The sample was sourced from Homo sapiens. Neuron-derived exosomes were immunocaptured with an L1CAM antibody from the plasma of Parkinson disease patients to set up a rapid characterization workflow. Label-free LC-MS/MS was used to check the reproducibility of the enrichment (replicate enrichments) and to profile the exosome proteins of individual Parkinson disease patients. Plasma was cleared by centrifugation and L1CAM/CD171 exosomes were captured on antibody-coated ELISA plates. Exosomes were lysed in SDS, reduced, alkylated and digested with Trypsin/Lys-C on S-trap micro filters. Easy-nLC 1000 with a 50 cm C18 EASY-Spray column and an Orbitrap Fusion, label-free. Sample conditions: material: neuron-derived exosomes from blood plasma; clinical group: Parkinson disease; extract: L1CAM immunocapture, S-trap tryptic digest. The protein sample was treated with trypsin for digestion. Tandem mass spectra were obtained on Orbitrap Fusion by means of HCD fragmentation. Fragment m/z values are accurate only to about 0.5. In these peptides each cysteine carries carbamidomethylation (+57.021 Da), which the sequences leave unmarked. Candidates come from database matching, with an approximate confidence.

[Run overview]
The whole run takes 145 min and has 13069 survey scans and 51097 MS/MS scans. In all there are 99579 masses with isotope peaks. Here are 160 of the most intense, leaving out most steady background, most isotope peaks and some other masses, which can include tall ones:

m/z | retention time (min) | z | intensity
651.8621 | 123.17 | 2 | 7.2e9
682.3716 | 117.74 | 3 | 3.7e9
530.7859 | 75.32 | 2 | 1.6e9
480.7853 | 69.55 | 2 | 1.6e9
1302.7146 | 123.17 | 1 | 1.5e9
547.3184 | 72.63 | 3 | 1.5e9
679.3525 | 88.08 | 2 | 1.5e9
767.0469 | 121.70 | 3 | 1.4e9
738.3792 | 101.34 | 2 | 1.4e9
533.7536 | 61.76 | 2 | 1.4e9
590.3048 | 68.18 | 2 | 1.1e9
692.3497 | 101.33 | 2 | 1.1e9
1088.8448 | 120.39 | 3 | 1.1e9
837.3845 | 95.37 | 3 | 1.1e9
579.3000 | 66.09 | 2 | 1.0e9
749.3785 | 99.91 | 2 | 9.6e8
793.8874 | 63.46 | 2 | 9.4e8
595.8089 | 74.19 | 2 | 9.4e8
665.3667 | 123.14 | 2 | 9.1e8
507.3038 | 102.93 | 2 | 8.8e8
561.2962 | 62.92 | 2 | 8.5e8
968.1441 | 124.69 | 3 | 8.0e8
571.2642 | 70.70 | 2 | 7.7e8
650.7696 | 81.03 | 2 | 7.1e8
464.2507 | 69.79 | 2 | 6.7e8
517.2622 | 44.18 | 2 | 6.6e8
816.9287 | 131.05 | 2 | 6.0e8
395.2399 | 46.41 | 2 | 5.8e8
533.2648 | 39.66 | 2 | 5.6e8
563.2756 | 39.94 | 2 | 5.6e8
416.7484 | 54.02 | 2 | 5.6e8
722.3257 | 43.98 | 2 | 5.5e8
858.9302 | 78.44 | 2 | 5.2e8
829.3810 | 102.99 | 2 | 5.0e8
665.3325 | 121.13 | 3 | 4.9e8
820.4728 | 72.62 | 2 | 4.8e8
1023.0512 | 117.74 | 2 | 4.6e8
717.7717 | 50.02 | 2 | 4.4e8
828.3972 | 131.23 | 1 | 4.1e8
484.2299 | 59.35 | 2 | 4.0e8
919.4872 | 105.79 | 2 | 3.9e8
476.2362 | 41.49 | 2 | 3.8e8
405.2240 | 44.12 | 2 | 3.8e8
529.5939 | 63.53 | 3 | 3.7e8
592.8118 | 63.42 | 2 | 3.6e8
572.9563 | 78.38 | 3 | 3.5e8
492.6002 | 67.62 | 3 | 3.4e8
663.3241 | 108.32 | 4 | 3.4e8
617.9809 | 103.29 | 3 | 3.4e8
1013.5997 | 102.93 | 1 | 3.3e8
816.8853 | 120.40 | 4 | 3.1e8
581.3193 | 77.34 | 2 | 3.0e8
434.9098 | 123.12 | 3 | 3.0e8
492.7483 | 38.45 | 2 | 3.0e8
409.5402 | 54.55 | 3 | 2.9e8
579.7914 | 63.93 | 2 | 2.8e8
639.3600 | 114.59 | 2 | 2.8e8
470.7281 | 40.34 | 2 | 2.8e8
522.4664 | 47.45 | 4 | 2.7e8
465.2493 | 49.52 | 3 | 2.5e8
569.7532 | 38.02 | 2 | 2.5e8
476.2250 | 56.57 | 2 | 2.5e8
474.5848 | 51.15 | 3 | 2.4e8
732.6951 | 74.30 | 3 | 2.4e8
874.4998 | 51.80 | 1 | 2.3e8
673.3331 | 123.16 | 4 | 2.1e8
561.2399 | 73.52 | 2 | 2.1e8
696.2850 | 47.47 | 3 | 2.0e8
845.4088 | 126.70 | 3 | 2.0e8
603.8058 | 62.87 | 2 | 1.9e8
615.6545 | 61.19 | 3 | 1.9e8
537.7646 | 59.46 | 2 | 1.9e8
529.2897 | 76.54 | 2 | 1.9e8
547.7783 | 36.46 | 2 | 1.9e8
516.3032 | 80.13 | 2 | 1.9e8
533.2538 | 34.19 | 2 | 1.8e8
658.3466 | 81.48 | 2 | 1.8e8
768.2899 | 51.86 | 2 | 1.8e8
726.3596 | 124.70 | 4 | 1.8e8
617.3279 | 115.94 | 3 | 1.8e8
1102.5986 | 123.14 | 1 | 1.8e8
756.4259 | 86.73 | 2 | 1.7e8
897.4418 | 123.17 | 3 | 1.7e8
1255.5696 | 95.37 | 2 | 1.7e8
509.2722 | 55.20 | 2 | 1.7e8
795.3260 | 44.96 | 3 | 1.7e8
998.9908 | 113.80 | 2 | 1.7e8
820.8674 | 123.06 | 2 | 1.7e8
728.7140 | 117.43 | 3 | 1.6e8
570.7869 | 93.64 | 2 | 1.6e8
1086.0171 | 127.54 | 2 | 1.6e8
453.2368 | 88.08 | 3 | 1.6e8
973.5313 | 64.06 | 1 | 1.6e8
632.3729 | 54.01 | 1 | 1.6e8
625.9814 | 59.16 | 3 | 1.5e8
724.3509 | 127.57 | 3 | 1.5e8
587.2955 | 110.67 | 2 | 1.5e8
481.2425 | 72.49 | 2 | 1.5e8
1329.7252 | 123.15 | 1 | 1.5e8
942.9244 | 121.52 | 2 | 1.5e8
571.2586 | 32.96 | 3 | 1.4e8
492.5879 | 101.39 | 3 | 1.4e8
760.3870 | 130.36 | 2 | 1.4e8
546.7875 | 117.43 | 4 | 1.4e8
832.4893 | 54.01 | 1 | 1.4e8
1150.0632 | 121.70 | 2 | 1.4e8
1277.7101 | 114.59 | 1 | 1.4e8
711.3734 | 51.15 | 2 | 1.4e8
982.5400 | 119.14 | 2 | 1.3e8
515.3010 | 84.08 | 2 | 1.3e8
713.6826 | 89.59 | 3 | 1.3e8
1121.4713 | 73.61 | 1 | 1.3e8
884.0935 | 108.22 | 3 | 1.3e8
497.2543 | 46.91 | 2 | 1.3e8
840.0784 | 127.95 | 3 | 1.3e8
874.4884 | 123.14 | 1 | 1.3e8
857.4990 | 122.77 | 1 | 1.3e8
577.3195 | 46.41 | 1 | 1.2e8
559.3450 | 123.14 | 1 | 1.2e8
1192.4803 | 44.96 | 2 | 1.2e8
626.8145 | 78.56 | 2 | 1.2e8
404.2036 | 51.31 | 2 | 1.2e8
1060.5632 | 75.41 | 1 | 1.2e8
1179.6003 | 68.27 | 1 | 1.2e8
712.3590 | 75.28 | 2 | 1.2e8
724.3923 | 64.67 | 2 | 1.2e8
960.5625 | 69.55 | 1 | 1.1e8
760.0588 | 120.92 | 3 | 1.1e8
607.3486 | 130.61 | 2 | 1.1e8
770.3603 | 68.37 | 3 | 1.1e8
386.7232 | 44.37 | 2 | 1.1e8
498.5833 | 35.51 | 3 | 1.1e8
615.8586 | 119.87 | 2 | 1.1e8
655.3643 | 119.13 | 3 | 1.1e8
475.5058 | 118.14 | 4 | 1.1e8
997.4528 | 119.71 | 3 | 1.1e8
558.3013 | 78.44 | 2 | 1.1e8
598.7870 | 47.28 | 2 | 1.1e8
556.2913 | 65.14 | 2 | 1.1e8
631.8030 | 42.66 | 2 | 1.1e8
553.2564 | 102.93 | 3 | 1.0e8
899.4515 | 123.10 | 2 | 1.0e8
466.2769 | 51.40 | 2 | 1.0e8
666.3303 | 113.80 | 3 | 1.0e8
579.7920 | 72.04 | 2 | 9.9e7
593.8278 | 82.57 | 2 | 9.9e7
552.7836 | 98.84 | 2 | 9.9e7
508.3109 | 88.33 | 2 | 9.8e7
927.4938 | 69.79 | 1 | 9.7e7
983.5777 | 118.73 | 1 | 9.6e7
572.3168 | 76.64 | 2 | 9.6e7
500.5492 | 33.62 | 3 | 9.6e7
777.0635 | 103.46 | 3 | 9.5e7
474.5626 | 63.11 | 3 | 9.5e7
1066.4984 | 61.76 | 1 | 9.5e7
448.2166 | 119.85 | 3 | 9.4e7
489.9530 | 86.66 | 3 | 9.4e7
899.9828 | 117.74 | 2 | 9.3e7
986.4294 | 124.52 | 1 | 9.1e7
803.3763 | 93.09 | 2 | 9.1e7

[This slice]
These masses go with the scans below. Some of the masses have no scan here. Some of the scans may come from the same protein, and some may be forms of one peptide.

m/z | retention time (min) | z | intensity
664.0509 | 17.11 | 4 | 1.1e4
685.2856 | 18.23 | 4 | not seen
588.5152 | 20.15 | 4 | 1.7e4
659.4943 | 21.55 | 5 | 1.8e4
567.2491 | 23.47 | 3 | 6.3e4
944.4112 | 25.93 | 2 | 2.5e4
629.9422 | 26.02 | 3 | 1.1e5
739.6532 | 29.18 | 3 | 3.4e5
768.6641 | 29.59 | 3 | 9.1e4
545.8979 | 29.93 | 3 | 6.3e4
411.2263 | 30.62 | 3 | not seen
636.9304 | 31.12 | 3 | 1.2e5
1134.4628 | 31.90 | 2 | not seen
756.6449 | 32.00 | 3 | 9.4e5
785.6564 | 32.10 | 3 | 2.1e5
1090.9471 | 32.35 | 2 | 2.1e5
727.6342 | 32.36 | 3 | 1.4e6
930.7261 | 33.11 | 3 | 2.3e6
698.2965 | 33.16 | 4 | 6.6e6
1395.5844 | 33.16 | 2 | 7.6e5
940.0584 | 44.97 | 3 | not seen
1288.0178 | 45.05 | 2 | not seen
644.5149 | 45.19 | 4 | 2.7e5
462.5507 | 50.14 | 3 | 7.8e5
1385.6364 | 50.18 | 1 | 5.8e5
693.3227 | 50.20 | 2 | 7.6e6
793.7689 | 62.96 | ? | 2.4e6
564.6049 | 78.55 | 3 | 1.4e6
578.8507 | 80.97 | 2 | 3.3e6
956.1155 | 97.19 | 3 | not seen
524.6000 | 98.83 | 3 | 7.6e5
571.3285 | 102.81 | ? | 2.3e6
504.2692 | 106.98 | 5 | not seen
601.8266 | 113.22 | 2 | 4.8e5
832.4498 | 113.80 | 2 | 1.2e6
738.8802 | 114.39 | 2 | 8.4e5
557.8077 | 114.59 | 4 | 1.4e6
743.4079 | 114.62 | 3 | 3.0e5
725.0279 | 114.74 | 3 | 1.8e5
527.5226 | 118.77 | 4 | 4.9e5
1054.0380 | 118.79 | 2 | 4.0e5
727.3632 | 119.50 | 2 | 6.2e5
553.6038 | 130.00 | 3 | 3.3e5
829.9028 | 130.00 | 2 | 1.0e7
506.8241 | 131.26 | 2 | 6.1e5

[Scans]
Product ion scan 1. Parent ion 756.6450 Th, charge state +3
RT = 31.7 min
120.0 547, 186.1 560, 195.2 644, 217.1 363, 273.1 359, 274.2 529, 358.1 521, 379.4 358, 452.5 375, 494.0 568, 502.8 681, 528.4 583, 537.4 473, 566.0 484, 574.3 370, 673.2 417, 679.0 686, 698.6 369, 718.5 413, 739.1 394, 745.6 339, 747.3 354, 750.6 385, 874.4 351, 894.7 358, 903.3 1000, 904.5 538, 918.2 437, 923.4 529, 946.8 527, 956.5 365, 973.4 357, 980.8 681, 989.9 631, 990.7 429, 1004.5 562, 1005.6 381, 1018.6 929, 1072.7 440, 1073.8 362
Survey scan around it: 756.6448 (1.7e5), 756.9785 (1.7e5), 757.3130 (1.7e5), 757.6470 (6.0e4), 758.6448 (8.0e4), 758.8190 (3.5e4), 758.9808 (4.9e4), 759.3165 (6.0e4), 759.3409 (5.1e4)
Likeliest peptide: GHYESGSGQTSGFGQHESGSGQS, probability 90%
Source protein: Hornerin (HRNR, Q86YZ3), a common contaminant
Ion assignments: y10 (973.4), y15++ (747.3), b2 (195.2), b3 (358.1), b5 (574.3), b7 (718.5), b9 (903.3), b9++ (452.5), b10 (1004.5), b10++ (502.8), b20++ (989.9), Imm-F (120.0), b9 isotope (904.5), b10 isotope (1005.6)

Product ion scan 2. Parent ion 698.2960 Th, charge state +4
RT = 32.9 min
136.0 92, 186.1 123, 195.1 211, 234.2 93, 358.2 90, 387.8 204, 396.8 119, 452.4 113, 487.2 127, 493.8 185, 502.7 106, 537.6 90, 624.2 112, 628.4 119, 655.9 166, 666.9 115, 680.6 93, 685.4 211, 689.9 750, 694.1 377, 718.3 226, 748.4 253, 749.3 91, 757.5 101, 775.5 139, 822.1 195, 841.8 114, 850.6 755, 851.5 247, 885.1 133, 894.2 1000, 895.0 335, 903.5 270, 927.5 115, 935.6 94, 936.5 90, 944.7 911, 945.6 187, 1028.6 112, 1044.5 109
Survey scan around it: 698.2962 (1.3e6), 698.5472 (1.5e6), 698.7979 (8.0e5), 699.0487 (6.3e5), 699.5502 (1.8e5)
Against scan 1, this peptide measures about 522.24 Da heavier. Shared peaks include that scan's b2, b3, b7, b9, b9++ and b10++.
Likeliest peptide: GHYESGSGQTSGFGQHESGSGQSSGYSK, probability 99%
Source protein: Hornerin (HRNR, Q86YZ3), a common contaminant
Ion assignments: y2 (234.2), y6 (628.4), y11 (1044.5), y13++ (655.9), y15++ (748.4), y16++ (822.1), y17++ (850.6), y18++ (894.2), y19++ (944.7), b2 (195.1), b3 (358.2), b4 (487.2), b7 (718.3), b8 (775.5), b9 (903.5), b9++ (452.4), b10++ (502.7), y19-H2O++ (935.6), prec-H2O++++ (694.1), Imm-Y (136.0)

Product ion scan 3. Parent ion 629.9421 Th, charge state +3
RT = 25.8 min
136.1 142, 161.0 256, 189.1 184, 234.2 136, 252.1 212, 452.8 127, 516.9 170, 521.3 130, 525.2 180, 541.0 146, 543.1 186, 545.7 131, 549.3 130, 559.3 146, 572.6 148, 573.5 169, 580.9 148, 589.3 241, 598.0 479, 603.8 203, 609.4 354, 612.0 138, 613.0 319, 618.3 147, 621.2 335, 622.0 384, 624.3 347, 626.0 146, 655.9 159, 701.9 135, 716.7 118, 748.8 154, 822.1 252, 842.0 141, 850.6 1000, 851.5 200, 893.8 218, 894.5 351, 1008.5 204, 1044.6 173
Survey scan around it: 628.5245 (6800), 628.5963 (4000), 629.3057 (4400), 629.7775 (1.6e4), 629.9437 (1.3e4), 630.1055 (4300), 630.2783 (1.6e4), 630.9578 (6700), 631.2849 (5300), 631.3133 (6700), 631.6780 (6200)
Against scan 2, the neutral mass is about 902.35 Da lighter. Recurring here: scan 2's y2, y11, y13++, y15++, y16++, y17++ and y18++.
Likeliest peptide: TSGFGQHESGSGQSSGYSK, probability 90%
Source protein: Hornerin (HRNR, Q86YZ3), a common contaminant
Ion assignments: y2 (234.2), y11 (1044.6), y13++ (655.9), y15++ (748.8), y16++ (822.1), y17++ (850.6), y18++ (893.8), b2 (189.1), b13-H2O++ (622.0), a2 (161.0), prec-H2O+++ (624.3), Imm-Y (136.1)

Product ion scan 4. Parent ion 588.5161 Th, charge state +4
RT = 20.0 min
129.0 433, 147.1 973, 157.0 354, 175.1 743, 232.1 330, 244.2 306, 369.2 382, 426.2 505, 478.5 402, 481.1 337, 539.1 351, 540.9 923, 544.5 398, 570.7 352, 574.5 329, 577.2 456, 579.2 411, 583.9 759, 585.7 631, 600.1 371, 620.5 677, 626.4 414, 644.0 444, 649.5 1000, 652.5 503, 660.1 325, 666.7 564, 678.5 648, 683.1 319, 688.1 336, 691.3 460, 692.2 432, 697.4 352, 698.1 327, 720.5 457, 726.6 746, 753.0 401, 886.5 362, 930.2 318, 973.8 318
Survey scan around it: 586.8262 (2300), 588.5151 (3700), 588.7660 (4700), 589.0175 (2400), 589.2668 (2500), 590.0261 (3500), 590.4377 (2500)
Likeliest peptide: SSSGSSSSYGQHGSGSRQ[Deamidated]SLGHGR, probability 55%; alternatively SSSGSSSSYGQ[Deamidated]HGSGSRQSLGHGR, probability 25%; alternatively SSSGSSSSYGQHGSGSR[Deamidated]QSLGHGR, probability 10%
Localization is not certain.
Source protein: Hornerin (HRNR, Q86YZ3), a common contaminant
Ion assignments for the leading candidate: y2 (232.1), y3 (369.2), y4 (426.2), y6 (626.4), y17++ (886.5), y18++ (930.2), y19++ (973.8), b12++ (577.2), a2 (147.1), b2 or y1 (175.1), y22+++ or b23+++ (726.6)

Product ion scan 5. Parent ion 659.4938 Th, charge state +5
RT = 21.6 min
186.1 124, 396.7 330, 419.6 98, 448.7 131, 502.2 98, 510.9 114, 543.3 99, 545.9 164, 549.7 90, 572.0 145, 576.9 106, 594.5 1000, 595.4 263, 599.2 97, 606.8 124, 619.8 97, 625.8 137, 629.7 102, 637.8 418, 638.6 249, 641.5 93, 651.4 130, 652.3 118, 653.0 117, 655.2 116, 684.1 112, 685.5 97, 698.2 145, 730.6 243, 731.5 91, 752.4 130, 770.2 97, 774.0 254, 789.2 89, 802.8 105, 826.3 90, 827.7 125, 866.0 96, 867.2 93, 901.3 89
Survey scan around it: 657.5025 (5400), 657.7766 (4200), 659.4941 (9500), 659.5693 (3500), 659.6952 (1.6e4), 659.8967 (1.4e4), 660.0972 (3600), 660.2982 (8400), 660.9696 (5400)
Likeliest peptide: GQHSSGSGQSPGHGQRGSGSGQ[Deamidated]SPSSGQHGTGFGR, probability 40%; alternatively GQHSSGSGQSPGHGQ[Deamidated]RGSGSGQSPSSGQHGTGFGR, probability 15%; alternatively GQHSSGSGQSPGHGQRGSGSGQSPSSGQ[Deamidated]HGTGFGR, probability 10%; alternatively GQHSSGSGQ[Deamidated]SPGHGQRGSGSGQSPSSGQHGTGFGR, probability 5%
Localization is not certain.
Source protein: Hornerin (HRNR, Q86YZ3), a common contaminant, if the peptide is right
Ion assignments for the leading candidate: y10++ (502.2), y11++ (545.9), y13++ (637.8), y17++ (802.8), b2 (186.1), b8 (698.2), b9 (826.3), y6 or y12++ (594.5)

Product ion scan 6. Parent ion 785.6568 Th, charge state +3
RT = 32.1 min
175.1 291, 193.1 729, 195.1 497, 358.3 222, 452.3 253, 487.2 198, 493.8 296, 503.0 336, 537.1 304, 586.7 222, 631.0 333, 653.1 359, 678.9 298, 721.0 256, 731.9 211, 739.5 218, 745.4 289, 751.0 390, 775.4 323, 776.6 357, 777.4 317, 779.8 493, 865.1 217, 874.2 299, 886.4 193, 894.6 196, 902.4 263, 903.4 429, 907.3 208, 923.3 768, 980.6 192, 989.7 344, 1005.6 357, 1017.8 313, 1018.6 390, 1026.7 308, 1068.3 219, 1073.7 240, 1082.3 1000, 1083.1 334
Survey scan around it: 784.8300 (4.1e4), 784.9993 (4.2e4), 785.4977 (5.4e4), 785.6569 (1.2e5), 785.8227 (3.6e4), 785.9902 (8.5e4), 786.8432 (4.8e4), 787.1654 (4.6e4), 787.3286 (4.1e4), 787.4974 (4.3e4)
Against scan 1, this peptide measures about 87.04 Da heavier. The peaks in common include scan 1's b2, b3, b9, b9++, b10++ and b20++.
Likeliest peptide: GHYESGSGQTSGFGQHESGSGQSS, probability 90%
Source protein: Hornerin (HRNR, Q86YZ3), a common contaminant
Ion assignments: y2 (193.1), b2 (195.1), b3 (358.3), b4 (487.2), b8 (775.4), b9 (903.4), b9++ (452.3), b10++ (503.0), b17++ (874.2), b19+++ (631.0), b20++ (989.7), b21++ (1017.8), b22++ (1082.3), b23+++ (751.0), y2-H2O (175.1), b9-NH3 (886.4), b15-H2O++ (731.9), b17-H2O++ (865.1), b20-H2O++ (980.6), prec-H2O+++ (779.8)

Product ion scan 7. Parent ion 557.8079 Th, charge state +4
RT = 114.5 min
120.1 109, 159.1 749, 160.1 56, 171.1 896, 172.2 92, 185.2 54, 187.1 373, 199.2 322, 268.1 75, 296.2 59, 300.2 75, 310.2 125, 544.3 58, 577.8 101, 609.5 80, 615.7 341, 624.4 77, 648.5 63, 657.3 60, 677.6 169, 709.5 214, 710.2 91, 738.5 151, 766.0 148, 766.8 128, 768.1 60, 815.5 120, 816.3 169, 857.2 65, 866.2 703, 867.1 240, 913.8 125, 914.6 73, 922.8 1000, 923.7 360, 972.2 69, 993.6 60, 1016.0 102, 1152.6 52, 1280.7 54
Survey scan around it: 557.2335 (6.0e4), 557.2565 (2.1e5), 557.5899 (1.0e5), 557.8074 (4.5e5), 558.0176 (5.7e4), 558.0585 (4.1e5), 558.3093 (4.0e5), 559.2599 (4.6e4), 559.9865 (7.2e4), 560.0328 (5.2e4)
Likeliest peptide: VVSVLTVLHQDWLNGKEYK, probability 99%
Source protein: Immunoglobulin gamma-1 heavy chain (P0DOX5) (or a close relative)
Ion assignments: y2 (310.2), y5 (624.4), y6 (738.5), y9 (1152.6), y10 (1280.7), y11++ (709.5), y12++ (766.0), y13++ (815.5), y13+++ (544.3), y14++ (866.2), y14+++ (577.8), y15++ (922.8), y15+++ (615.7), y16++ (972.2), y16+++ (648.5), y17++ (1016.0), y17+++ (677.6), b2 (199.2), b6++ (300.2), y14-H2O++ (857.2), y15-H2O++ (913.8), y15-H2O+++ (609.5), b3-H2O (268.1), a2 (171.1), Imm-W (159.1)

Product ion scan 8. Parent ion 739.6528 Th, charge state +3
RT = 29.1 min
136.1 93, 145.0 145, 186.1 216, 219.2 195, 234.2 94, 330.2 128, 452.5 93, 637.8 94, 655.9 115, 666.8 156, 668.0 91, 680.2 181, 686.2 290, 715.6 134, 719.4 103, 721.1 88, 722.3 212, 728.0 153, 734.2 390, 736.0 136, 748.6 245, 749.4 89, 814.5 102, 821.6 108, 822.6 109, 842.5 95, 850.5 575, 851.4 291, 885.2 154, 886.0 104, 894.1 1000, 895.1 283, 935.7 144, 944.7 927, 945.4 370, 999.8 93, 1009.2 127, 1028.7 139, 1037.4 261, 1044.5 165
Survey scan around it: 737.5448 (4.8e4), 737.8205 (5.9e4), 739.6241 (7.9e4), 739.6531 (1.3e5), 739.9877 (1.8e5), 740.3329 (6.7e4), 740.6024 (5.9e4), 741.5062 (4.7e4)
Compared with scan 3, the neutral mass is about 329.13 Da heavier. The peaks in common include scan 3's y2, y13++, y15++, y17++ and y18++.
Likeliest peptide: GSGQTSGFGQHESGSGQSSGYSK, probability 90%
Source protein: Hornerin (HRNR, Q86YZ3), a common contaminant
Ion assignments: y2 (234.2), y13++ (655.9), y15++ (748.6), y17++ (850.5), y18++ (894.1), y19++ (944.7), y21++ (1037.4), b2 (145.0), b4 (330.2), b8 (722.3), y11 or b11 (1044.5), Imm-Y (136.1)

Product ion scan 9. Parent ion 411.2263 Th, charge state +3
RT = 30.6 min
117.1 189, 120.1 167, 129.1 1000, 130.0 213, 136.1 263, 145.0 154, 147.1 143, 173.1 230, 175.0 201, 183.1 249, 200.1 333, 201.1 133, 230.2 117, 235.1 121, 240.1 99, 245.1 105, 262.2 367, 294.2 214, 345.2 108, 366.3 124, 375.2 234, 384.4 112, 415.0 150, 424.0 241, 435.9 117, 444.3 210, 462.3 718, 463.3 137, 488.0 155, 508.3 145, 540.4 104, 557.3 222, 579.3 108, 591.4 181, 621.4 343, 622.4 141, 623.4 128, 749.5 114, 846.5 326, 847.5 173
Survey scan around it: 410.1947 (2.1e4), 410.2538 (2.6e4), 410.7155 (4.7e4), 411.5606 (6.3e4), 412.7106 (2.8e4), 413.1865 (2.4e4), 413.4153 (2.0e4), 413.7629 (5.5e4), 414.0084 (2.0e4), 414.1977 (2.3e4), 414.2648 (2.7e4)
Likeliest peptide: GSLKPGTESISR, probability 99%
Source protein: Hornerin (HRNR, Q86YZ3), a common contaminant
Ion assignments: y1 (175.0), y2 (262.2), y3 (375.2), y4 (462.3), y5 (591.4), y7 (749.5), y8 (846.5), y8++ (424.0), y9++ (488.0), b2 (145.0), b6 (540.4), b3-H2O (240.1), a2 (117.1), a3 (230.2), y4 isotope (463.3), y8 isotope (847.5)

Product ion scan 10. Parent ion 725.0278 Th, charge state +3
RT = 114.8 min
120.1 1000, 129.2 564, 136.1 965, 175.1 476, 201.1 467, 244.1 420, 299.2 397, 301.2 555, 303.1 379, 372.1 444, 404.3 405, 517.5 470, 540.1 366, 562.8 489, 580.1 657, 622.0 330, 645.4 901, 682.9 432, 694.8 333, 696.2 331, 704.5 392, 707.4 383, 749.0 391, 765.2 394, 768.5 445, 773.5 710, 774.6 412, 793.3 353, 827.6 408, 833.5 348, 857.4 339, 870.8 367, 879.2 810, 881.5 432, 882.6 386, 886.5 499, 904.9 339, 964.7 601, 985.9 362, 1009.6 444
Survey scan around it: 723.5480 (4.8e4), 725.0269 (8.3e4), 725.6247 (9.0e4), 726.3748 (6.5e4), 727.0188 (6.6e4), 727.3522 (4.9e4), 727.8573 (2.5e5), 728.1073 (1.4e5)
Likeliest peptide: ATNHTNEIQDYLQQLTGAR, probability 99%
Source protein: Glutaredoxin-1 (GLRX, P35754)
Ion assignments: y1 (175.1), y3 (303.1), y4 (404.3), y5 (517.5), y6 (645.4), y7 (773.5), y8 (886.5), b8 (881.5), b9 (1009.6), b10++ (562.8), b13++ (765.2), b17++ (964.7), Imm-Y (136.1), y7 isotope (774.6)

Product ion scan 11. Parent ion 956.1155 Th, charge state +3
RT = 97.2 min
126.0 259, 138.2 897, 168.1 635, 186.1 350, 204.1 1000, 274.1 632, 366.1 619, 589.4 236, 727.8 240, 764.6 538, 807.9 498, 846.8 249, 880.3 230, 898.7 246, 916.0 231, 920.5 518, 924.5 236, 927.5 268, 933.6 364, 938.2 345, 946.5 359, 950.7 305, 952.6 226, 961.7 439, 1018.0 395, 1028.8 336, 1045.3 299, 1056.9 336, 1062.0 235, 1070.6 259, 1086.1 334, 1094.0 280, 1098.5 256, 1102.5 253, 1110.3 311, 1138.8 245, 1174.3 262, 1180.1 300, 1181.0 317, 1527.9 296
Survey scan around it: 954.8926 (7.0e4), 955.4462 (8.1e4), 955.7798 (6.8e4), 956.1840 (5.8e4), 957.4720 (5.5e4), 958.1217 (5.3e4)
Likeliest peptide: none found

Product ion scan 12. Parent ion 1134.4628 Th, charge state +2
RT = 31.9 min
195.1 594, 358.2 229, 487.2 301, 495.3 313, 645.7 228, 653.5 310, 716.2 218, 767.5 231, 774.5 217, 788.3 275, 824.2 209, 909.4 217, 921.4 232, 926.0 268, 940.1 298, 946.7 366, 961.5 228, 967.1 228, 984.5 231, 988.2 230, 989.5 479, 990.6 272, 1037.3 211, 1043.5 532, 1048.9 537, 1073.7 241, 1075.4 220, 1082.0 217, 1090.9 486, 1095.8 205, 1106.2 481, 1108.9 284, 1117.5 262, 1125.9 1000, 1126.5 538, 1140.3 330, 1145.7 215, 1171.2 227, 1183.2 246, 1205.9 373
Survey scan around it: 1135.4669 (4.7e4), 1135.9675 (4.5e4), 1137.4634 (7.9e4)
Same neutral mass as scan 1, at another charge and at about the same time. Recurring here: that scan's b2, b3 and b20++.
Likeliest peptide: GHYESGSGQTSGFGQHESGSGQS, probability 90%
Source protein: Hornerin (HRNR, Q86YZ3), a common contaminant
Ion assignments: y8 (788.3), y22++ (1106.2), b2 (195.1), b3 (358.2), b4 (487.2), b20++ (989.5), b22++ (1082.0)

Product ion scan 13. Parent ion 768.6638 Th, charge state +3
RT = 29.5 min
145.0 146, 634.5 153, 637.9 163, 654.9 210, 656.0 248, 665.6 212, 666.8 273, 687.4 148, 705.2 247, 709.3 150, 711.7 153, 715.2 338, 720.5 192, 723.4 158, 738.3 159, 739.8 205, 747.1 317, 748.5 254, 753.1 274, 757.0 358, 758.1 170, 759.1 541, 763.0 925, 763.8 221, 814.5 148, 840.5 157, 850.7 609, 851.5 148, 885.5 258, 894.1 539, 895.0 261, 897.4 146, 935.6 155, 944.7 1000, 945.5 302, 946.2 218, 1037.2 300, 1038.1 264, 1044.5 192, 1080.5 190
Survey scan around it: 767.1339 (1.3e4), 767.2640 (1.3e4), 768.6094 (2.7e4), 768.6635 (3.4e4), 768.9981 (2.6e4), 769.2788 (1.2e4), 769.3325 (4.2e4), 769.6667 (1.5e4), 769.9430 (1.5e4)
Relative to scan 8, the neutral mass is about 87.03 Da heavier. Recurring here: that scan's y13++, y15++, y17++, y18++, y19++ and y21++.
Likeliest peptide: SGSGQTSGFGQHESGSGQSSGYSK, probability 90%
Source protein: Hornerin (HRNR, Q86YZ3), a common contaminant
Ion assignments: y11 (1044.5), y13++ (656.0), y15++ (748.5), y17++ (850.7), y18++ (894.1), y19++ (944.7), y21++ (1037.2), y22++ (1080.5), b2 (145.0), y7-H2O (738.3), y19-H2O++ (935.6), prec-H2O+++ (763.0)

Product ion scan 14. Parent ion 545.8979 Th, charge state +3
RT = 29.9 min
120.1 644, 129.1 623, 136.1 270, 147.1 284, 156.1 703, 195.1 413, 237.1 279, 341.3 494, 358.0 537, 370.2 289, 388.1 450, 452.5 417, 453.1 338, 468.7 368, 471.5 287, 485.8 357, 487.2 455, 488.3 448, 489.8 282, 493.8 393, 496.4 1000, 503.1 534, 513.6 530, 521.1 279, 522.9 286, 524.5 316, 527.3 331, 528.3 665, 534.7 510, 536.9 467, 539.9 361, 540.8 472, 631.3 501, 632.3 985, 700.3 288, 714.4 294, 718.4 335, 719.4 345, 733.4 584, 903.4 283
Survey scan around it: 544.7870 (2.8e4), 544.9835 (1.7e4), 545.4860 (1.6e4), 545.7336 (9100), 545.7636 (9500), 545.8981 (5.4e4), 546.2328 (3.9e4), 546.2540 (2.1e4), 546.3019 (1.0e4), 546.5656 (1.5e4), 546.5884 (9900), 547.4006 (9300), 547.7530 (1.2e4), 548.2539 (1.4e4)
Relative to scan 12, this peptide measures about 632.24 Da lighter. The peaks in common include that scan's b2 and b4. Shifted by that mass: that scan's y8 to 156.1 (y1 here).
Likeliest peptide: GHYESGSGQTSGFGQH, probability 99%
Source protein: Hornerin (HRNR, Q86YZ3), a common contaminant
Ion assignments: y1 (156.1), y3 (341.3), y6 (632.3), y7 (733.4), b2 (195.1), b4 (487.2), b6 (631.3), b7 (718.4), b8++ (388.1), b9 (903.4), b9++ (452.5), y11-H2O++ (522.9), y15-H2O+++ (521.1), b7-H2O (700.3), y10++ or b10++ (503.1), y5-H2O or y15+++ (527.3), prec-H2O+++ (539.9), Imm-F (120.1), Imm-Y (136.1)

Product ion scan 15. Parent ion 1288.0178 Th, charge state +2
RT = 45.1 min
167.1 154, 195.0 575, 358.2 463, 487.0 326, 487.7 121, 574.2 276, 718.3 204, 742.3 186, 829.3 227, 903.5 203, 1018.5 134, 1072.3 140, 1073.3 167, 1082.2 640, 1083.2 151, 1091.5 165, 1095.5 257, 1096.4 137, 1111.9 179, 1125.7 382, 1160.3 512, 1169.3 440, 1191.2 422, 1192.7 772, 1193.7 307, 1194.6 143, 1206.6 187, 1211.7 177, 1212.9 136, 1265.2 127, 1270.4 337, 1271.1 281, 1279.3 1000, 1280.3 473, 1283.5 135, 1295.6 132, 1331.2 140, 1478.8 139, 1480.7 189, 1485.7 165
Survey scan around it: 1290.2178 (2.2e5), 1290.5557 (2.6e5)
Relative to scan 2, the neutral mass is about 215.13 Da lighter. Shared peaks include scan 2's b2, b3, b4, b7 and b9. Shifted by that mass: that scan's y11 to 829.3 (y9 here).
Likeliest peptide: GHYESGSGQTSGFGQHESGSGQSSGY, probability 99%
Source protein: Hornerin (HRNR, Q86YZ3), a common contaminant
Ion assignments: y8 (742.3), y9 (829.3), y11 (1095.5), y24++ (1191.2), b2 (195.0), b3 (358.2), b4 (487.0), b5 (574.2), b7 (718.3), b9 (903.5), b11 (1091.5), b13 (1295.6), b15 (1480.7), b22++ (1082.2), b23++ (1125.7), b24++ (1169.3), y12-NH3 (1206.6), a2 (167.1), b11-H2O or b22-H2O++ (1073.3), prec-H2O++ (1279.3), y11 isotope (1096.4)

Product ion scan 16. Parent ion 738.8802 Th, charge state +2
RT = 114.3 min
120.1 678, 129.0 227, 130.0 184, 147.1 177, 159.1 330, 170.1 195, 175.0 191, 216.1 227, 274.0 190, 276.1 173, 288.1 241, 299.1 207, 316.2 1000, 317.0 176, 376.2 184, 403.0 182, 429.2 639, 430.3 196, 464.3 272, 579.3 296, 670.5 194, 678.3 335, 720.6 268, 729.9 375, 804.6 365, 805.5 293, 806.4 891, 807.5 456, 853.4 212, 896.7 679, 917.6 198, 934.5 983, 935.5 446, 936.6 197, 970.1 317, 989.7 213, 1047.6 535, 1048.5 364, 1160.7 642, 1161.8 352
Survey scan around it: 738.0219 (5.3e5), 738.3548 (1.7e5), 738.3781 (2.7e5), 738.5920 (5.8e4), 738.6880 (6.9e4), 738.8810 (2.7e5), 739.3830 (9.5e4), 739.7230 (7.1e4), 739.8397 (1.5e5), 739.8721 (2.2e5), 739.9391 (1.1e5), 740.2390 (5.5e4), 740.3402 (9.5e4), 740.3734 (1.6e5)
Likeliest peptide: WECKNDTLLGIK, probability 90%; alternatively WELLQQVDTSTR as its M+1 isotope, probability 5%
More than one peptide fits the precursor and some of the fragments.
Source protein: Macrophage mannose receptor 1 (MRC1, P22897)
Ion assignments for the leading candidate: y10 (1161.8), b2 (316.2), b7 (934.5), b8 (1047.6), b9 (1160.7), a2 (288.1), prec-H2O++ (729.9), b7 isotope (935.5), b8 isotope (1048.5)

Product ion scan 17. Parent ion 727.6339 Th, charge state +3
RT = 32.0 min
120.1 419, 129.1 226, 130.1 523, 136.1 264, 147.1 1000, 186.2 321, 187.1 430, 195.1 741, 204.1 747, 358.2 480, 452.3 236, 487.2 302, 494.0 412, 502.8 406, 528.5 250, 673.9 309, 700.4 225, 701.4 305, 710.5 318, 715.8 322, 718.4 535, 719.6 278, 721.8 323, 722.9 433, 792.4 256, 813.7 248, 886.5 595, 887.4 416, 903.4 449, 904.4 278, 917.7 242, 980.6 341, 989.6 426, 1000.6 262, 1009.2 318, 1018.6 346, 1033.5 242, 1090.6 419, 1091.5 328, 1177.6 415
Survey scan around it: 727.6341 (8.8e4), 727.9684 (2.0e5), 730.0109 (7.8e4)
Against scan 12, this peptide measures about 87.03 Da lighter. Recurring here: scan 12's b2, b3, b4 and b20++. Shifted by that mass: scan 12's y8 to 701.4 (y7 here).
Likeliest peptide: GHYESGSGQTSGFGQHESGSGQ, probability 99%
Source protein: Hornerin (HRNR, Q86YZ3), a common contaminant
Ion assignments: y1 (147.1), y2 (204.1), y7 (701.4), y9 (886.5), y10 (1033.5), y11 (1090.6), y12 (1177.6), b2 (195.1), b3 (358.2), b4 (487.2), b7 (718.4), b9 (903.4), b9++ (452.3), b10++ (502.8), b18++ (917.7), b20++ (989.6), y1-H2O (129.1), y2-H2O (186.2), b7-H2O (700.4), b20-H2O++ (980.6), prec-H2O+++ (721.8), Imm-F (120.1), Imm-Y (136.1), y9 isotope (887.4), b9 isotope (904.4)

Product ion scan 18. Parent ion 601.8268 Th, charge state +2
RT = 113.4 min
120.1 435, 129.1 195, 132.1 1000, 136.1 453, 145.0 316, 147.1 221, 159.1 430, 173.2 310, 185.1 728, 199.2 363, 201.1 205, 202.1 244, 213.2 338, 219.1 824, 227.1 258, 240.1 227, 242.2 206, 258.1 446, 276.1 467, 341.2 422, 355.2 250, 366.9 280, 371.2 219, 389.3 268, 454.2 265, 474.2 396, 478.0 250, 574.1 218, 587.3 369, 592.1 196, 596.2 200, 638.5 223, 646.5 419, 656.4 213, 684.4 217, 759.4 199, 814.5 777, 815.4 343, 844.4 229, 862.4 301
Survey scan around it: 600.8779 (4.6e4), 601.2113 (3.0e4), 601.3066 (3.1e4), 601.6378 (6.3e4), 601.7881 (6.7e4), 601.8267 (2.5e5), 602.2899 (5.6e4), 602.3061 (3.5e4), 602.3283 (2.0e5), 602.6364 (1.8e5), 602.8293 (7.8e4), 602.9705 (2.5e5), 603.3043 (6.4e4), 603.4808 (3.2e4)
Likeliest peptide: VIQPTSGMIGSL, probability 99%
Source protein: Desmoglein-1 (DSG1, Q02413), a common contaminant
Ion assignments: y1 (132.1), y2 (219.1), y3 (276.1), y4 (389.3), y9 (862.4), b2 (213.2), b3 (341.2), b8 (814.5), y2-H2O (201.1), y2-NH3 (202.1), y4-H2O (371.2), y9-H2O (844.4), a2 (185.1), b8 isotope (815.4)

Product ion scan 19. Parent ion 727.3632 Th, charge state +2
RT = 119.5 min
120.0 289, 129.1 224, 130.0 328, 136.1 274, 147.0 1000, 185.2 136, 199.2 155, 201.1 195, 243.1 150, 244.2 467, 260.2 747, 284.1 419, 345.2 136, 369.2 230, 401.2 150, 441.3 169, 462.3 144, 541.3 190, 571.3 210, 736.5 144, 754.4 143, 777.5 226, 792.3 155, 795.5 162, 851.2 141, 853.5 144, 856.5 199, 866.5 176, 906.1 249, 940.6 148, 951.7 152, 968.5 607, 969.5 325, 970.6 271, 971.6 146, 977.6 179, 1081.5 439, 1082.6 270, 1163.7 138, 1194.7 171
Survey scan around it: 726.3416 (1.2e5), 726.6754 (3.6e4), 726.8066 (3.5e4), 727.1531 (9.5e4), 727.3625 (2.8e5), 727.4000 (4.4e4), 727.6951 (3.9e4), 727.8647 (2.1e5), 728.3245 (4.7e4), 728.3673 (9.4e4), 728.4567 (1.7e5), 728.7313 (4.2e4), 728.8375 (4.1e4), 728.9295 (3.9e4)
Likeliest peptide: NPNDPDTVDIILQ, probability 99%
Source protein: Hornerin (HRNR, Q86YZ3), a common contaminant
Ion assignments: y1 (147.0), y2 (260.2), b4 (441.3), b7 (754.4), b8 (853.5), b9 (968.5), b10 (1081.5), b11 (1194.7), y1-H2O (129.1), y1-NH3 (130.0), y2-NH3 (243.1), b7-H2O (736.5), b9 isotope (969.5), b10 isotope (1082.6)

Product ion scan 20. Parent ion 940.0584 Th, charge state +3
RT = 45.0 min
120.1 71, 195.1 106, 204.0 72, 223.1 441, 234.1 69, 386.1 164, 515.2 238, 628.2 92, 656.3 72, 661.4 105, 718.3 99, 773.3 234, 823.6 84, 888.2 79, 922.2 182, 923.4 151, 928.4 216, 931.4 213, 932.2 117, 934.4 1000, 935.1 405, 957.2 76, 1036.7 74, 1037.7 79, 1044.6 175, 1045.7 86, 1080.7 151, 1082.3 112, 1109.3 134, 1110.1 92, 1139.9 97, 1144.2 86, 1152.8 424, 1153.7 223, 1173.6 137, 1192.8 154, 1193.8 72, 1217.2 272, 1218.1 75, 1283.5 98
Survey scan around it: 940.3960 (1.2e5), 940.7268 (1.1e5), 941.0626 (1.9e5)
Likeliest peptide: [Formyl]-GHYESGSGQTSGFGQHESGSGQSSGYSK, probability 40%
Source protein: Hornerin (HRNR, Q86YZ3), a common contaminant, if the peptide is right
Ion assignments: y2 (234.1), y6 (628.2), y10 (957.2), y11 (1044.6), y12 (1173.6), y22++ (1080.7), y23++ (1109.3), y24++ (1152.8), y25++ (1217.2), b2 (223.1), b3 (386.1), b4 (515.2), b16++ (823.6), b17++ (888.2), b23++ (1139.9), a2 (195.1), a7 (718.3), b9 or b18++ (931.4), prec-H2O+++ (934.4), Imm-F (120.1), y11 isotope (1045.7)

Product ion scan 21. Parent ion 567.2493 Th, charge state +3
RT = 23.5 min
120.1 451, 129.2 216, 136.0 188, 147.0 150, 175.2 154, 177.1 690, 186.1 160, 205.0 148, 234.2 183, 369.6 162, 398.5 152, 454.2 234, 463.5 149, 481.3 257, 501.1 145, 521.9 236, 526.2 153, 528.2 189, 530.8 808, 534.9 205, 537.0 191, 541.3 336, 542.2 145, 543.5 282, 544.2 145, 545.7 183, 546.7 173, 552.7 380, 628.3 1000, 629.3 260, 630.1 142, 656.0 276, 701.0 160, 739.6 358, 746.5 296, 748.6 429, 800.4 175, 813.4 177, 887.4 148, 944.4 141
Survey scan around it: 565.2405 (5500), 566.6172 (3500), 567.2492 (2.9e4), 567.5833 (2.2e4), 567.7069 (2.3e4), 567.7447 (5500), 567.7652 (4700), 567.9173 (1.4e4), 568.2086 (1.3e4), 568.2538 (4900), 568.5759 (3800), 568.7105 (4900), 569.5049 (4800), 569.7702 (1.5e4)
Relative to scan 3, the neutral mass is about 188.08 Da lighter. Recurring here: scan 3's y2, y13++ and y15++.
Likeliest peptide: GFGQHESGSGQSSGYSK, probability 99%
Source protein: Hornerin (HRNR, Q86YZ3), a common contaminant
Ion assignments: y1 (147.0), y2 (234.2), y4 (454.2), y5 (541.3), y6 (628.3), y8 (813.4), y13++ (656.0), y15++ (748.6), b2 (205.0), b8 (800.4), b9 (887.4), b10 (944.4), b11++ (537.0), y1-H2O (129.2), a2 (177.1), b11-NH3++ or b11-H2O++ (528.2), Imm-F (120.1), Imm-Y (136.0), y5 isotope (542.2), y6 isotope (629.3)

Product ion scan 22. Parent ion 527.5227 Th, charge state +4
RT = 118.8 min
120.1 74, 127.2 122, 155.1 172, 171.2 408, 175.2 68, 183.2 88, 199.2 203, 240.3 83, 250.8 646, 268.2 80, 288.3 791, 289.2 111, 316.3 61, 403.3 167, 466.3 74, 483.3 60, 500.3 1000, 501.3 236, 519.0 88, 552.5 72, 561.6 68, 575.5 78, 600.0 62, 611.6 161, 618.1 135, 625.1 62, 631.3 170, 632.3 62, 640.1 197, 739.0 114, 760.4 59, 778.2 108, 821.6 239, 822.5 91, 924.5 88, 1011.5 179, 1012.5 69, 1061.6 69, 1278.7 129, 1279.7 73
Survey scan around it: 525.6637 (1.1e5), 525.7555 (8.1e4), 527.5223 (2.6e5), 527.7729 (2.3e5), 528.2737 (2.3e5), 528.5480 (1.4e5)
Likeliest peptide: VVGPISGADLHGMLEMPDLR, probability 99%
Source protein: Desmoglein-1 (DSG1, Q02413), a common contaminant
Ion assignments: y1 (175.2), y2 (288.3), y3 (403.3), y4 (500.3), y4++ (250.8), y5 (631.3), y5++ (316.3), y6 (760.4), y9 (1061.6), y10++ (600.0), y14++ (778.2), y14+++ (519.0), y15++ (821.6), b2 (199.2), b5 (466.3), b12++ (552.5), b15++ (739.0), y4-NH3 (483.3), a2 (171.2), b13++ or y17+++ (618.1), y4 isotope (501.3), y5 isotope (632.3)

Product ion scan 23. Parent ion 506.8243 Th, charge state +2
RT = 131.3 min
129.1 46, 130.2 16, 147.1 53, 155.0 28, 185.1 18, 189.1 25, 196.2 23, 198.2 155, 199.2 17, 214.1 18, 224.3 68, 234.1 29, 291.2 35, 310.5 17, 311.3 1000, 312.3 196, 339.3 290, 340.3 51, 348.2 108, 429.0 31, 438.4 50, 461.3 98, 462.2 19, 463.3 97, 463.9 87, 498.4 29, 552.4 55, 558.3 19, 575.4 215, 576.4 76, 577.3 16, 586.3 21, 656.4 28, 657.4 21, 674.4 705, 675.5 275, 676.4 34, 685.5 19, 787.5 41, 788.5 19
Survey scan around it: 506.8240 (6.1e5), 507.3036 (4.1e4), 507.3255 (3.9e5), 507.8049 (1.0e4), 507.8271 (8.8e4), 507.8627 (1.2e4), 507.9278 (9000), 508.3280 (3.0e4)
Likeliest peptide: no confident match

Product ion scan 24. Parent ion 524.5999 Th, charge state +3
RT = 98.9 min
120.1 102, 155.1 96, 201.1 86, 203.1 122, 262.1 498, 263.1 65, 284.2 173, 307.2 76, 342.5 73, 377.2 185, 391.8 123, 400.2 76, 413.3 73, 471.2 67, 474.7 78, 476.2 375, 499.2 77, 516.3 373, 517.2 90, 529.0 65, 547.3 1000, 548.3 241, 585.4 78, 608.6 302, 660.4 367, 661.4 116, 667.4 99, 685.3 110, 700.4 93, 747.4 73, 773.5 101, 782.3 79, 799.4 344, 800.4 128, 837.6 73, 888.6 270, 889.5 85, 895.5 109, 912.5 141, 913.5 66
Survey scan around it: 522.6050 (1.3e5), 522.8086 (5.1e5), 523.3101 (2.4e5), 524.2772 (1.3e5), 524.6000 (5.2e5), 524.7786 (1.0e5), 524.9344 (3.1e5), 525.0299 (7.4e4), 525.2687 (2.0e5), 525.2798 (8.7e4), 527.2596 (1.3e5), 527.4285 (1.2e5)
Likeliest peptide: VMGNNPADLLAVDSR, probability 99%
Source protein: Desmoglein-1 (DSG1, Q02413), a common contaminant
Ion assignments: y2 (262.1), y3 (377.2), y4 (476.2), y5 (547.3), y6 (660.4), y7 (773.5), y8 (888.6), y10++ (529.0), b5 (516.3), b6++ (307.2), b8 (799.4), b8++ (400.2), b9 (912.5), y9-H2O++ (471.2), b5-NH3 (499.2), b7-NH3 (667.4), b8-NH3 (782.3), b9-NH3 (895.5), a2 (203.1), a6 (585.4), b5 isotope (517.2), y5 isotope (548.3), y6 isotope (661.4), b8 isotope (800.4), y8 isotope (889.5), b9 isotope (913.5)

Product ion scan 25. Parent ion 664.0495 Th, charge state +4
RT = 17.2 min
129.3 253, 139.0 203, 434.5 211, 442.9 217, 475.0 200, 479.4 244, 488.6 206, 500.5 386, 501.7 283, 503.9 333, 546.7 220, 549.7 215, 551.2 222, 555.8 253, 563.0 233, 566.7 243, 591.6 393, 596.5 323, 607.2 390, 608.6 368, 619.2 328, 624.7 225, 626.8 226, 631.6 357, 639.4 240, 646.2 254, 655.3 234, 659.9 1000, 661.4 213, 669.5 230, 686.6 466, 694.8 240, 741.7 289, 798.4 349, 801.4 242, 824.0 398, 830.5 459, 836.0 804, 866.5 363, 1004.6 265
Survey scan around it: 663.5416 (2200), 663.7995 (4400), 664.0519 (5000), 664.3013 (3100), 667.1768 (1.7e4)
Likeliest peptide: unassigned

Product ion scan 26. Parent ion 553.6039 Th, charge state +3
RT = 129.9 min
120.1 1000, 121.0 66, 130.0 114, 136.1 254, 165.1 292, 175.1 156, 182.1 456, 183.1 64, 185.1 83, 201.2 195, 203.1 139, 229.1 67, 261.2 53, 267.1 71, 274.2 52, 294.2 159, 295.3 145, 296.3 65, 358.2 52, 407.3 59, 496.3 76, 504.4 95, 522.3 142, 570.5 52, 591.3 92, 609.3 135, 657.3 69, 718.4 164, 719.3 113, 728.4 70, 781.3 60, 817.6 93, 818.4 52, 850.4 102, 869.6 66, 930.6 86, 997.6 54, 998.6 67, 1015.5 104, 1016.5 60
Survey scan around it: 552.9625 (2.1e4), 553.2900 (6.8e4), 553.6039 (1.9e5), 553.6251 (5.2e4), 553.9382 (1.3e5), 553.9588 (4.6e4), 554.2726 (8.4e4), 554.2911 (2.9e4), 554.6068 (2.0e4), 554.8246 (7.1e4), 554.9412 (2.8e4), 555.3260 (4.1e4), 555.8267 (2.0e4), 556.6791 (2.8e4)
Likeliest peptide: TTPPVLDSDGSFFLY, probability 90%
Source protein: Immunoglobulin gamma-1 heavy chain (P0DOX5) (or a close relative)
Ion assignments: y1 (182.1), b2 (203.1), b5 (496.3), y1-NH3 (165.1), b2-H2O (185.1), b6-H2O (591.3), a2 (175.1), b6 or b12++ (609.3), Imm-F (120.1), Imm-Y (136.1)

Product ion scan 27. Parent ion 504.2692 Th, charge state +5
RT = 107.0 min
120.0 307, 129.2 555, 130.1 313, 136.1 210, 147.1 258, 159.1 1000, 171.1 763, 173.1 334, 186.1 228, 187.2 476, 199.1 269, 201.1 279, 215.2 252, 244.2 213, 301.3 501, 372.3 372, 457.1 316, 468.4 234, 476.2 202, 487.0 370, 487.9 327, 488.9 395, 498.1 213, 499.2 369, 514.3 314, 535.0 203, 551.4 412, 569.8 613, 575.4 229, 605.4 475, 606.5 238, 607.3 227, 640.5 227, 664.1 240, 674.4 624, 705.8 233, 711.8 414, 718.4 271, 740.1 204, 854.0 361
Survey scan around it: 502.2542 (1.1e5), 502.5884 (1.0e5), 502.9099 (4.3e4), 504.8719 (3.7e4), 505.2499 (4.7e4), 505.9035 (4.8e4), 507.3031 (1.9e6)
Against scan 7, this peptide measures about 289.11 Da heavier. The peaks in common include that scan's b2. Shifted by that mass, divided by the ion's charge: scan 7's y11++ to 854.0 (y13++ here), y13+++ to 640.5 (y15+++ here), y15+++ to 711.8 (y17+++ here).
Likeliest peptide: VVSVLTVLHQDWLN[Deamidated]GKEYKCK, probability 80%
Source protein: Immunoglobulin gamma-1 heavy chain (P0DOX5) (or a close relative), if the peptide is right
Ion assignments: y1 (147.1), y8++ (514.3), y10++ (664.1), y13++ (854.0), y13+++ (569.8), y15+++ (640.5), y17+++ (711.8), b2 (199.1), y1-H2O (129.2), a2 (171.1), Imm-Y (136.1), Imm-W (159.1)

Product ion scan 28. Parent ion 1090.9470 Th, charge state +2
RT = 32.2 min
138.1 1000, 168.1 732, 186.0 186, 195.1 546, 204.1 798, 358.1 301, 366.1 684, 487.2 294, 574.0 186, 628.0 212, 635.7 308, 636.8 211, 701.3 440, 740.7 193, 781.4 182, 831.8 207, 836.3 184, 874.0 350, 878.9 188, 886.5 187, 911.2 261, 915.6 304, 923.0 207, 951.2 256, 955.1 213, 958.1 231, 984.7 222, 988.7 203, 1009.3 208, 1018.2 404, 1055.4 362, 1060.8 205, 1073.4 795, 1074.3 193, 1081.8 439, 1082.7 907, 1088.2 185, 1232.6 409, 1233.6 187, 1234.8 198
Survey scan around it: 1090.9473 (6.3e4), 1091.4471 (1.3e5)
The same neutral mass as scan 17, in a different charge state and at about the same time. Recurring here: that scan's b2, b3, b4, y2, y7 and y9.
Likeliest peptide: GHYESGSGQTSGFGQHESGSGQ, probability 90%
Source protein: Hornerin (HRNR, Q86YZ3), a common contaminant
Ion assignments: y2 (204.1), y7 (701.3), y9 (886.5), b2 (195.1), b3 (358.1), b4 (487.2), b17++ (874.0), b21++ (1018.2), y2-H2O (186.0), b11-H2O or y11-NH3 (1073.4), prec-H2O++ (1081.8)

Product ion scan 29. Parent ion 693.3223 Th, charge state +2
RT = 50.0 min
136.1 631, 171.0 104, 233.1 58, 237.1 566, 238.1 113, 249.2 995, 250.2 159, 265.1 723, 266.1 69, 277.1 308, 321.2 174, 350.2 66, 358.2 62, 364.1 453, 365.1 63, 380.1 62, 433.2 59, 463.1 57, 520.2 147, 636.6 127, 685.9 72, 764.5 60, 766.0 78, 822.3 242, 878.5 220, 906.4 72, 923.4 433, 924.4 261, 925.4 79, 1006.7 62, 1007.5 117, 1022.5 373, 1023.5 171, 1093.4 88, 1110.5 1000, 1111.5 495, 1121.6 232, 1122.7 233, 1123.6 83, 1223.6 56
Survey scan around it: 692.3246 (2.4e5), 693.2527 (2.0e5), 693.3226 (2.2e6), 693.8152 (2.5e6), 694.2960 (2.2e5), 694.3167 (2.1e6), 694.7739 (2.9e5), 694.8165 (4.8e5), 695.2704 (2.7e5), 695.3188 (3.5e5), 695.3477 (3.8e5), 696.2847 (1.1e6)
Likeliest peptide: TYVVTGNMGSNDK, probability 99%
Source protein: Desmoglein-1 (DSG1, Q02413), a common contaminant
Ion assignments: y5 (520.2), y8 (822.3), y9 (923.4), y10 (1022.5), y11 (1121.6), b2 (265.1), b3 (364.1), y3-H2O (358.2), a2 (237.1), Imm-Y (136.1), b3 isotope (365.1), y9 isotope (924.4), y10 isotope (1023.5)

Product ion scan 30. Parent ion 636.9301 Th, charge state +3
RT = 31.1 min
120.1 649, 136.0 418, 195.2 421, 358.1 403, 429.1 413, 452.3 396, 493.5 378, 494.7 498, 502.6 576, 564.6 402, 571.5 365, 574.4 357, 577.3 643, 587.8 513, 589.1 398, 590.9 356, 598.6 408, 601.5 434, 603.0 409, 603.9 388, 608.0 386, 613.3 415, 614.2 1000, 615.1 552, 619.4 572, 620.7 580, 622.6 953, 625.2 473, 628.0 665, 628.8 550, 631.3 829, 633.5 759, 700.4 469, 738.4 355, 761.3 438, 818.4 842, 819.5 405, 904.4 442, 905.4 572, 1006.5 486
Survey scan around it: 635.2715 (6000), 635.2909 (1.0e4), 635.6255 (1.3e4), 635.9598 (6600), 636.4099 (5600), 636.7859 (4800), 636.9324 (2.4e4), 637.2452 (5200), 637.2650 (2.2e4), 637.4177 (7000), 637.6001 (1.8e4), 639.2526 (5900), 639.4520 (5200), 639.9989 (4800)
Relative to scan 28, this peptide measures about 272.11 Da lighter. Shared peaks include scan 28's b2 and b3. Shifted by that mass: scan 28's y7 to 429.1 (y4 here), y9 to 614.2 (y6 here).
Likeliest peptide: GHYESGSGQTSGFGQHESG, probability 99%
Source protein: Hornerin (HRNR, Q86YZ3), a common contaminant
Ion assignments: y4 (429.1), y6 (614.2), y7 (761.3), y8 (818.4), y9 (905.4), y10 (1006.5), b2 (195.2), b3 (358.1), b6 (631.3), b9++ (452.3), b10++ (502.6), Imm-F (120.1), Imm-Y (136.0), y8 isotope (819.5)

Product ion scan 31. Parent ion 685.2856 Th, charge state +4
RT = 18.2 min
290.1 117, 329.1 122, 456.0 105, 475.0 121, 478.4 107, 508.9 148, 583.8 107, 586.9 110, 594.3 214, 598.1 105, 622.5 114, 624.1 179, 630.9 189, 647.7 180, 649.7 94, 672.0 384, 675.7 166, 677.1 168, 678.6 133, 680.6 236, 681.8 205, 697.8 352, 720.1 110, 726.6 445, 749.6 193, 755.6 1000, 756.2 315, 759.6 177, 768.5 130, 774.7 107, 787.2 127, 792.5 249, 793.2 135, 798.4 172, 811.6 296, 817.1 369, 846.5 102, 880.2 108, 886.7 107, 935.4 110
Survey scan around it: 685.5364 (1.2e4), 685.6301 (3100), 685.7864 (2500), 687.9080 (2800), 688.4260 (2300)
Likeliest peptide: [Formyl]-SSSGQSSGYSQHGSGSGHSSGYGQHGSR, probability 30%
Source protein: Hornerin (HRNR, Q86YZ3), a common contaminant, if the peptide is right
Ion assignments: y4 (456.0), y11++ (586.9), y16++ (759.6), y19++ (935.4), y22+++ (726.6), y25+++ (817.1), b3 (290.1), b4-H2O (329.1), b5 or y9++ (475.0), b16++ or y23+++ (755.6)

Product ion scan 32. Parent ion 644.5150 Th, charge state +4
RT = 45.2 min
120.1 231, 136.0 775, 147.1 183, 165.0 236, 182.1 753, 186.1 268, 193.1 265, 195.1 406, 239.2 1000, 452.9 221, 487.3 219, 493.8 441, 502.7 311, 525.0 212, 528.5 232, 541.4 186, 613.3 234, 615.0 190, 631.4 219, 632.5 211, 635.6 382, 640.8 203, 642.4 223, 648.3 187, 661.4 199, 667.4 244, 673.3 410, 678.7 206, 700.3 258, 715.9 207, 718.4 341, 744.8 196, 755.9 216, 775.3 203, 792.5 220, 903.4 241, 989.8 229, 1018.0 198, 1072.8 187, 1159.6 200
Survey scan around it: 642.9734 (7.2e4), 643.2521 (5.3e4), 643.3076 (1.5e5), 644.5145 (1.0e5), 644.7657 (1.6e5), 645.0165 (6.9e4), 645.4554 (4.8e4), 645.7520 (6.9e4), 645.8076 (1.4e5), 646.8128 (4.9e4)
Same neutral mass as scan 15, in a different charge state and at about the same time. Shared peaks include scan 15's b2, b4, b7 and b9.
Likeliest peptide: GHYESGSGQTSGFGQHESGSGQSSGY, probability 90%
Source protein: Hornerin (HRNR, Q86YZ3), a common contaminant
Ion assignments: y1 (182.1), y2 (239.2), y5 (541.4), y13++ (640.8), b2 (195.1), b4 (487.3), b6 (631.4), b7 (718.4), b8 (775.3), b9 (903.4), b10++ (502.7), b13++ (648.3), b20++ (989.8), b21++ (1018.0), b6-H2O (613.3), b7-H2O (700.3), Imm-F (120.1), Imm-Y (136.0)

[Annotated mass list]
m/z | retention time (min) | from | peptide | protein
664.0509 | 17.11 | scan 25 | unlabelled | -
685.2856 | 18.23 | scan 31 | [Formyl]-SSSGQSSGYSQHGSGSGHSSGYGQHGSR (only a guess) | HRNR, a contaminant, if the peptide is right
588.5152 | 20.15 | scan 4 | SSSGSSSSYGQHGSGSRQ[Deamidated]SLGHGR (site uncertain) | HRNR, a contaminant
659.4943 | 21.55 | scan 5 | GQHSSGSGQSPGHGQRGSGSGQ[Deamidated]SPSSGQHGTGFGR (only a guess) | HRNR, a contaminant, if the peptide is right
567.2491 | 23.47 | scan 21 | GFGQHESGSGQSSGYSK | HRNR, a contaminant
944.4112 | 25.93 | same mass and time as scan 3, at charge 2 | TSGFGQHESGSGQSSGYSK | HRNR, a contaminant
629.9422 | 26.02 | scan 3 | TSGFGQHESGSGQSSGYSK | HRNR, a contaminant
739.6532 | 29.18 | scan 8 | GSGQTSGFGQHESGSGQSSGYSK | HRNR, a contaminant
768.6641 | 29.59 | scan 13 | SGSGQTSGFGQHESGSGQSSGYSK | HRNR, a contaminant
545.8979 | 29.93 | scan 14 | GHYESGSGQTSGFGQH | HRNR, a contaminant
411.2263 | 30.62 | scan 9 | GSLKPGTESISR | HRNR, a contaminant
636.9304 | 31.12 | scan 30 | GHYESGSGQTSGFGQHESG | HRNR, a contaminant
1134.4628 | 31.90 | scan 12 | GHYESGSGQTSGFGQHESGSGQS | HRNR, a contaminant
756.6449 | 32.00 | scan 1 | GHYESGSGQTSGFGQHESGSGQS | HRNR, a contaminant
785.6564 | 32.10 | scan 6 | GHYESGSGQTSGFGQHESGSGQSS | HRNR, a contaminant
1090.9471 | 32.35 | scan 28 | GHYESGSGQTSGFGQHESGSGQ | HRNR, a contaminant
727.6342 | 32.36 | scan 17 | GHYESGSGQTSGFGQHESGSGQ | HRNR, a contaminant
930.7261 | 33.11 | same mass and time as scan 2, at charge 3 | GHYESGSGQTSGFGQHESGSGQSSGYSK | HRNR, a contaminant
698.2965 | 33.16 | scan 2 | GHYESGSGQTSGFGQHESGSGQSSGYSK | HRNR, a contaminant
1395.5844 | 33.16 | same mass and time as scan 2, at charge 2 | GHYESGSGQTSGFGQHESGSGQSSGYSK | HRNR, a contaminant
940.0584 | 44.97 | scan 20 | [Formyl]-GHYESGSGQTSGFGQHESGSGQSSGYSK (only a guess) | HRNR, a contaminant, if the peptide is right
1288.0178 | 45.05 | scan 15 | GHYESGSGQTSGFGQHESGSGQSSGY | HRNR, a contaminant
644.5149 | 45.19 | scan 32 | GHYESGSGQTSGFGQHESGSGQSSGY | HRNR, a contaminant
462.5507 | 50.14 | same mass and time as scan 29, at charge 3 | TYVVTGNMGSNDK | DSG1, a contaminant
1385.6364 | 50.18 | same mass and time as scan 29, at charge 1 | TYVVTGNMGSNDK | DSG1, a contaminant
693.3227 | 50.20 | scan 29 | TYVVTGNMGSNDK | DSG1, a contaminant
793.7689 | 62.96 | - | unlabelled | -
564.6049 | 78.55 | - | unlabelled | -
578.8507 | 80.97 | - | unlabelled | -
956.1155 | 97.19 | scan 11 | unlabelled | -
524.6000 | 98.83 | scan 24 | VMGNNPADLLAVDSR | DSG1, a contaminant
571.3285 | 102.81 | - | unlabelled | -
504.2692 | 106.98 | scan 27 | VVSVLTVLHQDWLN[Deamidated]GKEYKCK (uncertain) | Immunoglobulin gamma-1 heavy chain (P0DOX5) (or a close relative), if the peptide is right
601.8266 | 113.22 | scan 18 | VIQPTSGMIGSL | DSG1, a contaminant
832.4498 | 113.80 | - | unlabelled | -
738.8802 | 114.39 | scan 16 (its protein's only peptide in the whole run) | WECKNDTLLGIK | MRC1 (rests on one peptide)
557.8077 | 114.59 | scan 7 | VVSVLTVLHQDWLNGKEYK | Immunoglobulin gamma-1 heavy chain (P0DOX5) (or a close relative)
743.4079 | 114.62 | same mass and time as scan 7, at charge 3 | VVSVLTVLHQDWLNGKEYK | Immunoglobulin gamma-1 heavy chain (P0DOX5) (or a close relative)
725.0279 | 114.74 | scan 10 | ATNHTNEIQDYLQQLTGAR | GLRX
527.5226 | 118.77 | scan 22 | VVGPISGADLHGMLEMPDLR | DSG1, a contaminant
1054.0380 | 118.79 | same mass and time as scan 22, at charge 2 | VVGPISGADLHGMLEMPDLR | DSG1, a contaminant
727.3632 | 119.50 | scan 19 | NPNDPDTVDIILQ | HRNR, a contaminant
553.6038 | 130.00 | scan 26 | TTPPVLDSDGSFFLY | Immunoglobulin gamma-1 heavy chain (P0DOX5) (or a close relative)
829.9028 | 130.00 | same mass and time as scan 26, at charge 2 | TTPPVLDSDGSFFLY | Immunoglobulin gamma-1 heavy chain (P0DOX5) (or a close relative)
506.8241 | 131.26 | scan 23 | unlabelled | -

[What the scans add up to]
- Scans 1, 2, 3, 4, 6, 8, 9, 12, 13, 14, 15, 17, 19, 21, 28, 30 and 32: 14 peptides of Hornerin (HRNR, Q86YZ3), a common contaminant. These scans cover residues 47-59, 146-157, 275-298 and 336-363 of its 2850 residues. Scans 5, 20 and 31 may belong here too.
- Scans 7 and 26: 2 peptides of Immunoglobulin gamma-1 heavy chain (P0DOX5). These scans cover residues 304-322 and 395-409 of its 449 residues. Each could also come from a close relative. Scan 27 may belong here too.
- Scans 18, 22, 24 and 29: 4 peptides of Desmoglein-1 (DSG1, Q02413), a common contaminant. These scans cover residues 391-403, 424-438, 868-887 and 926-937 of its 1049 residues.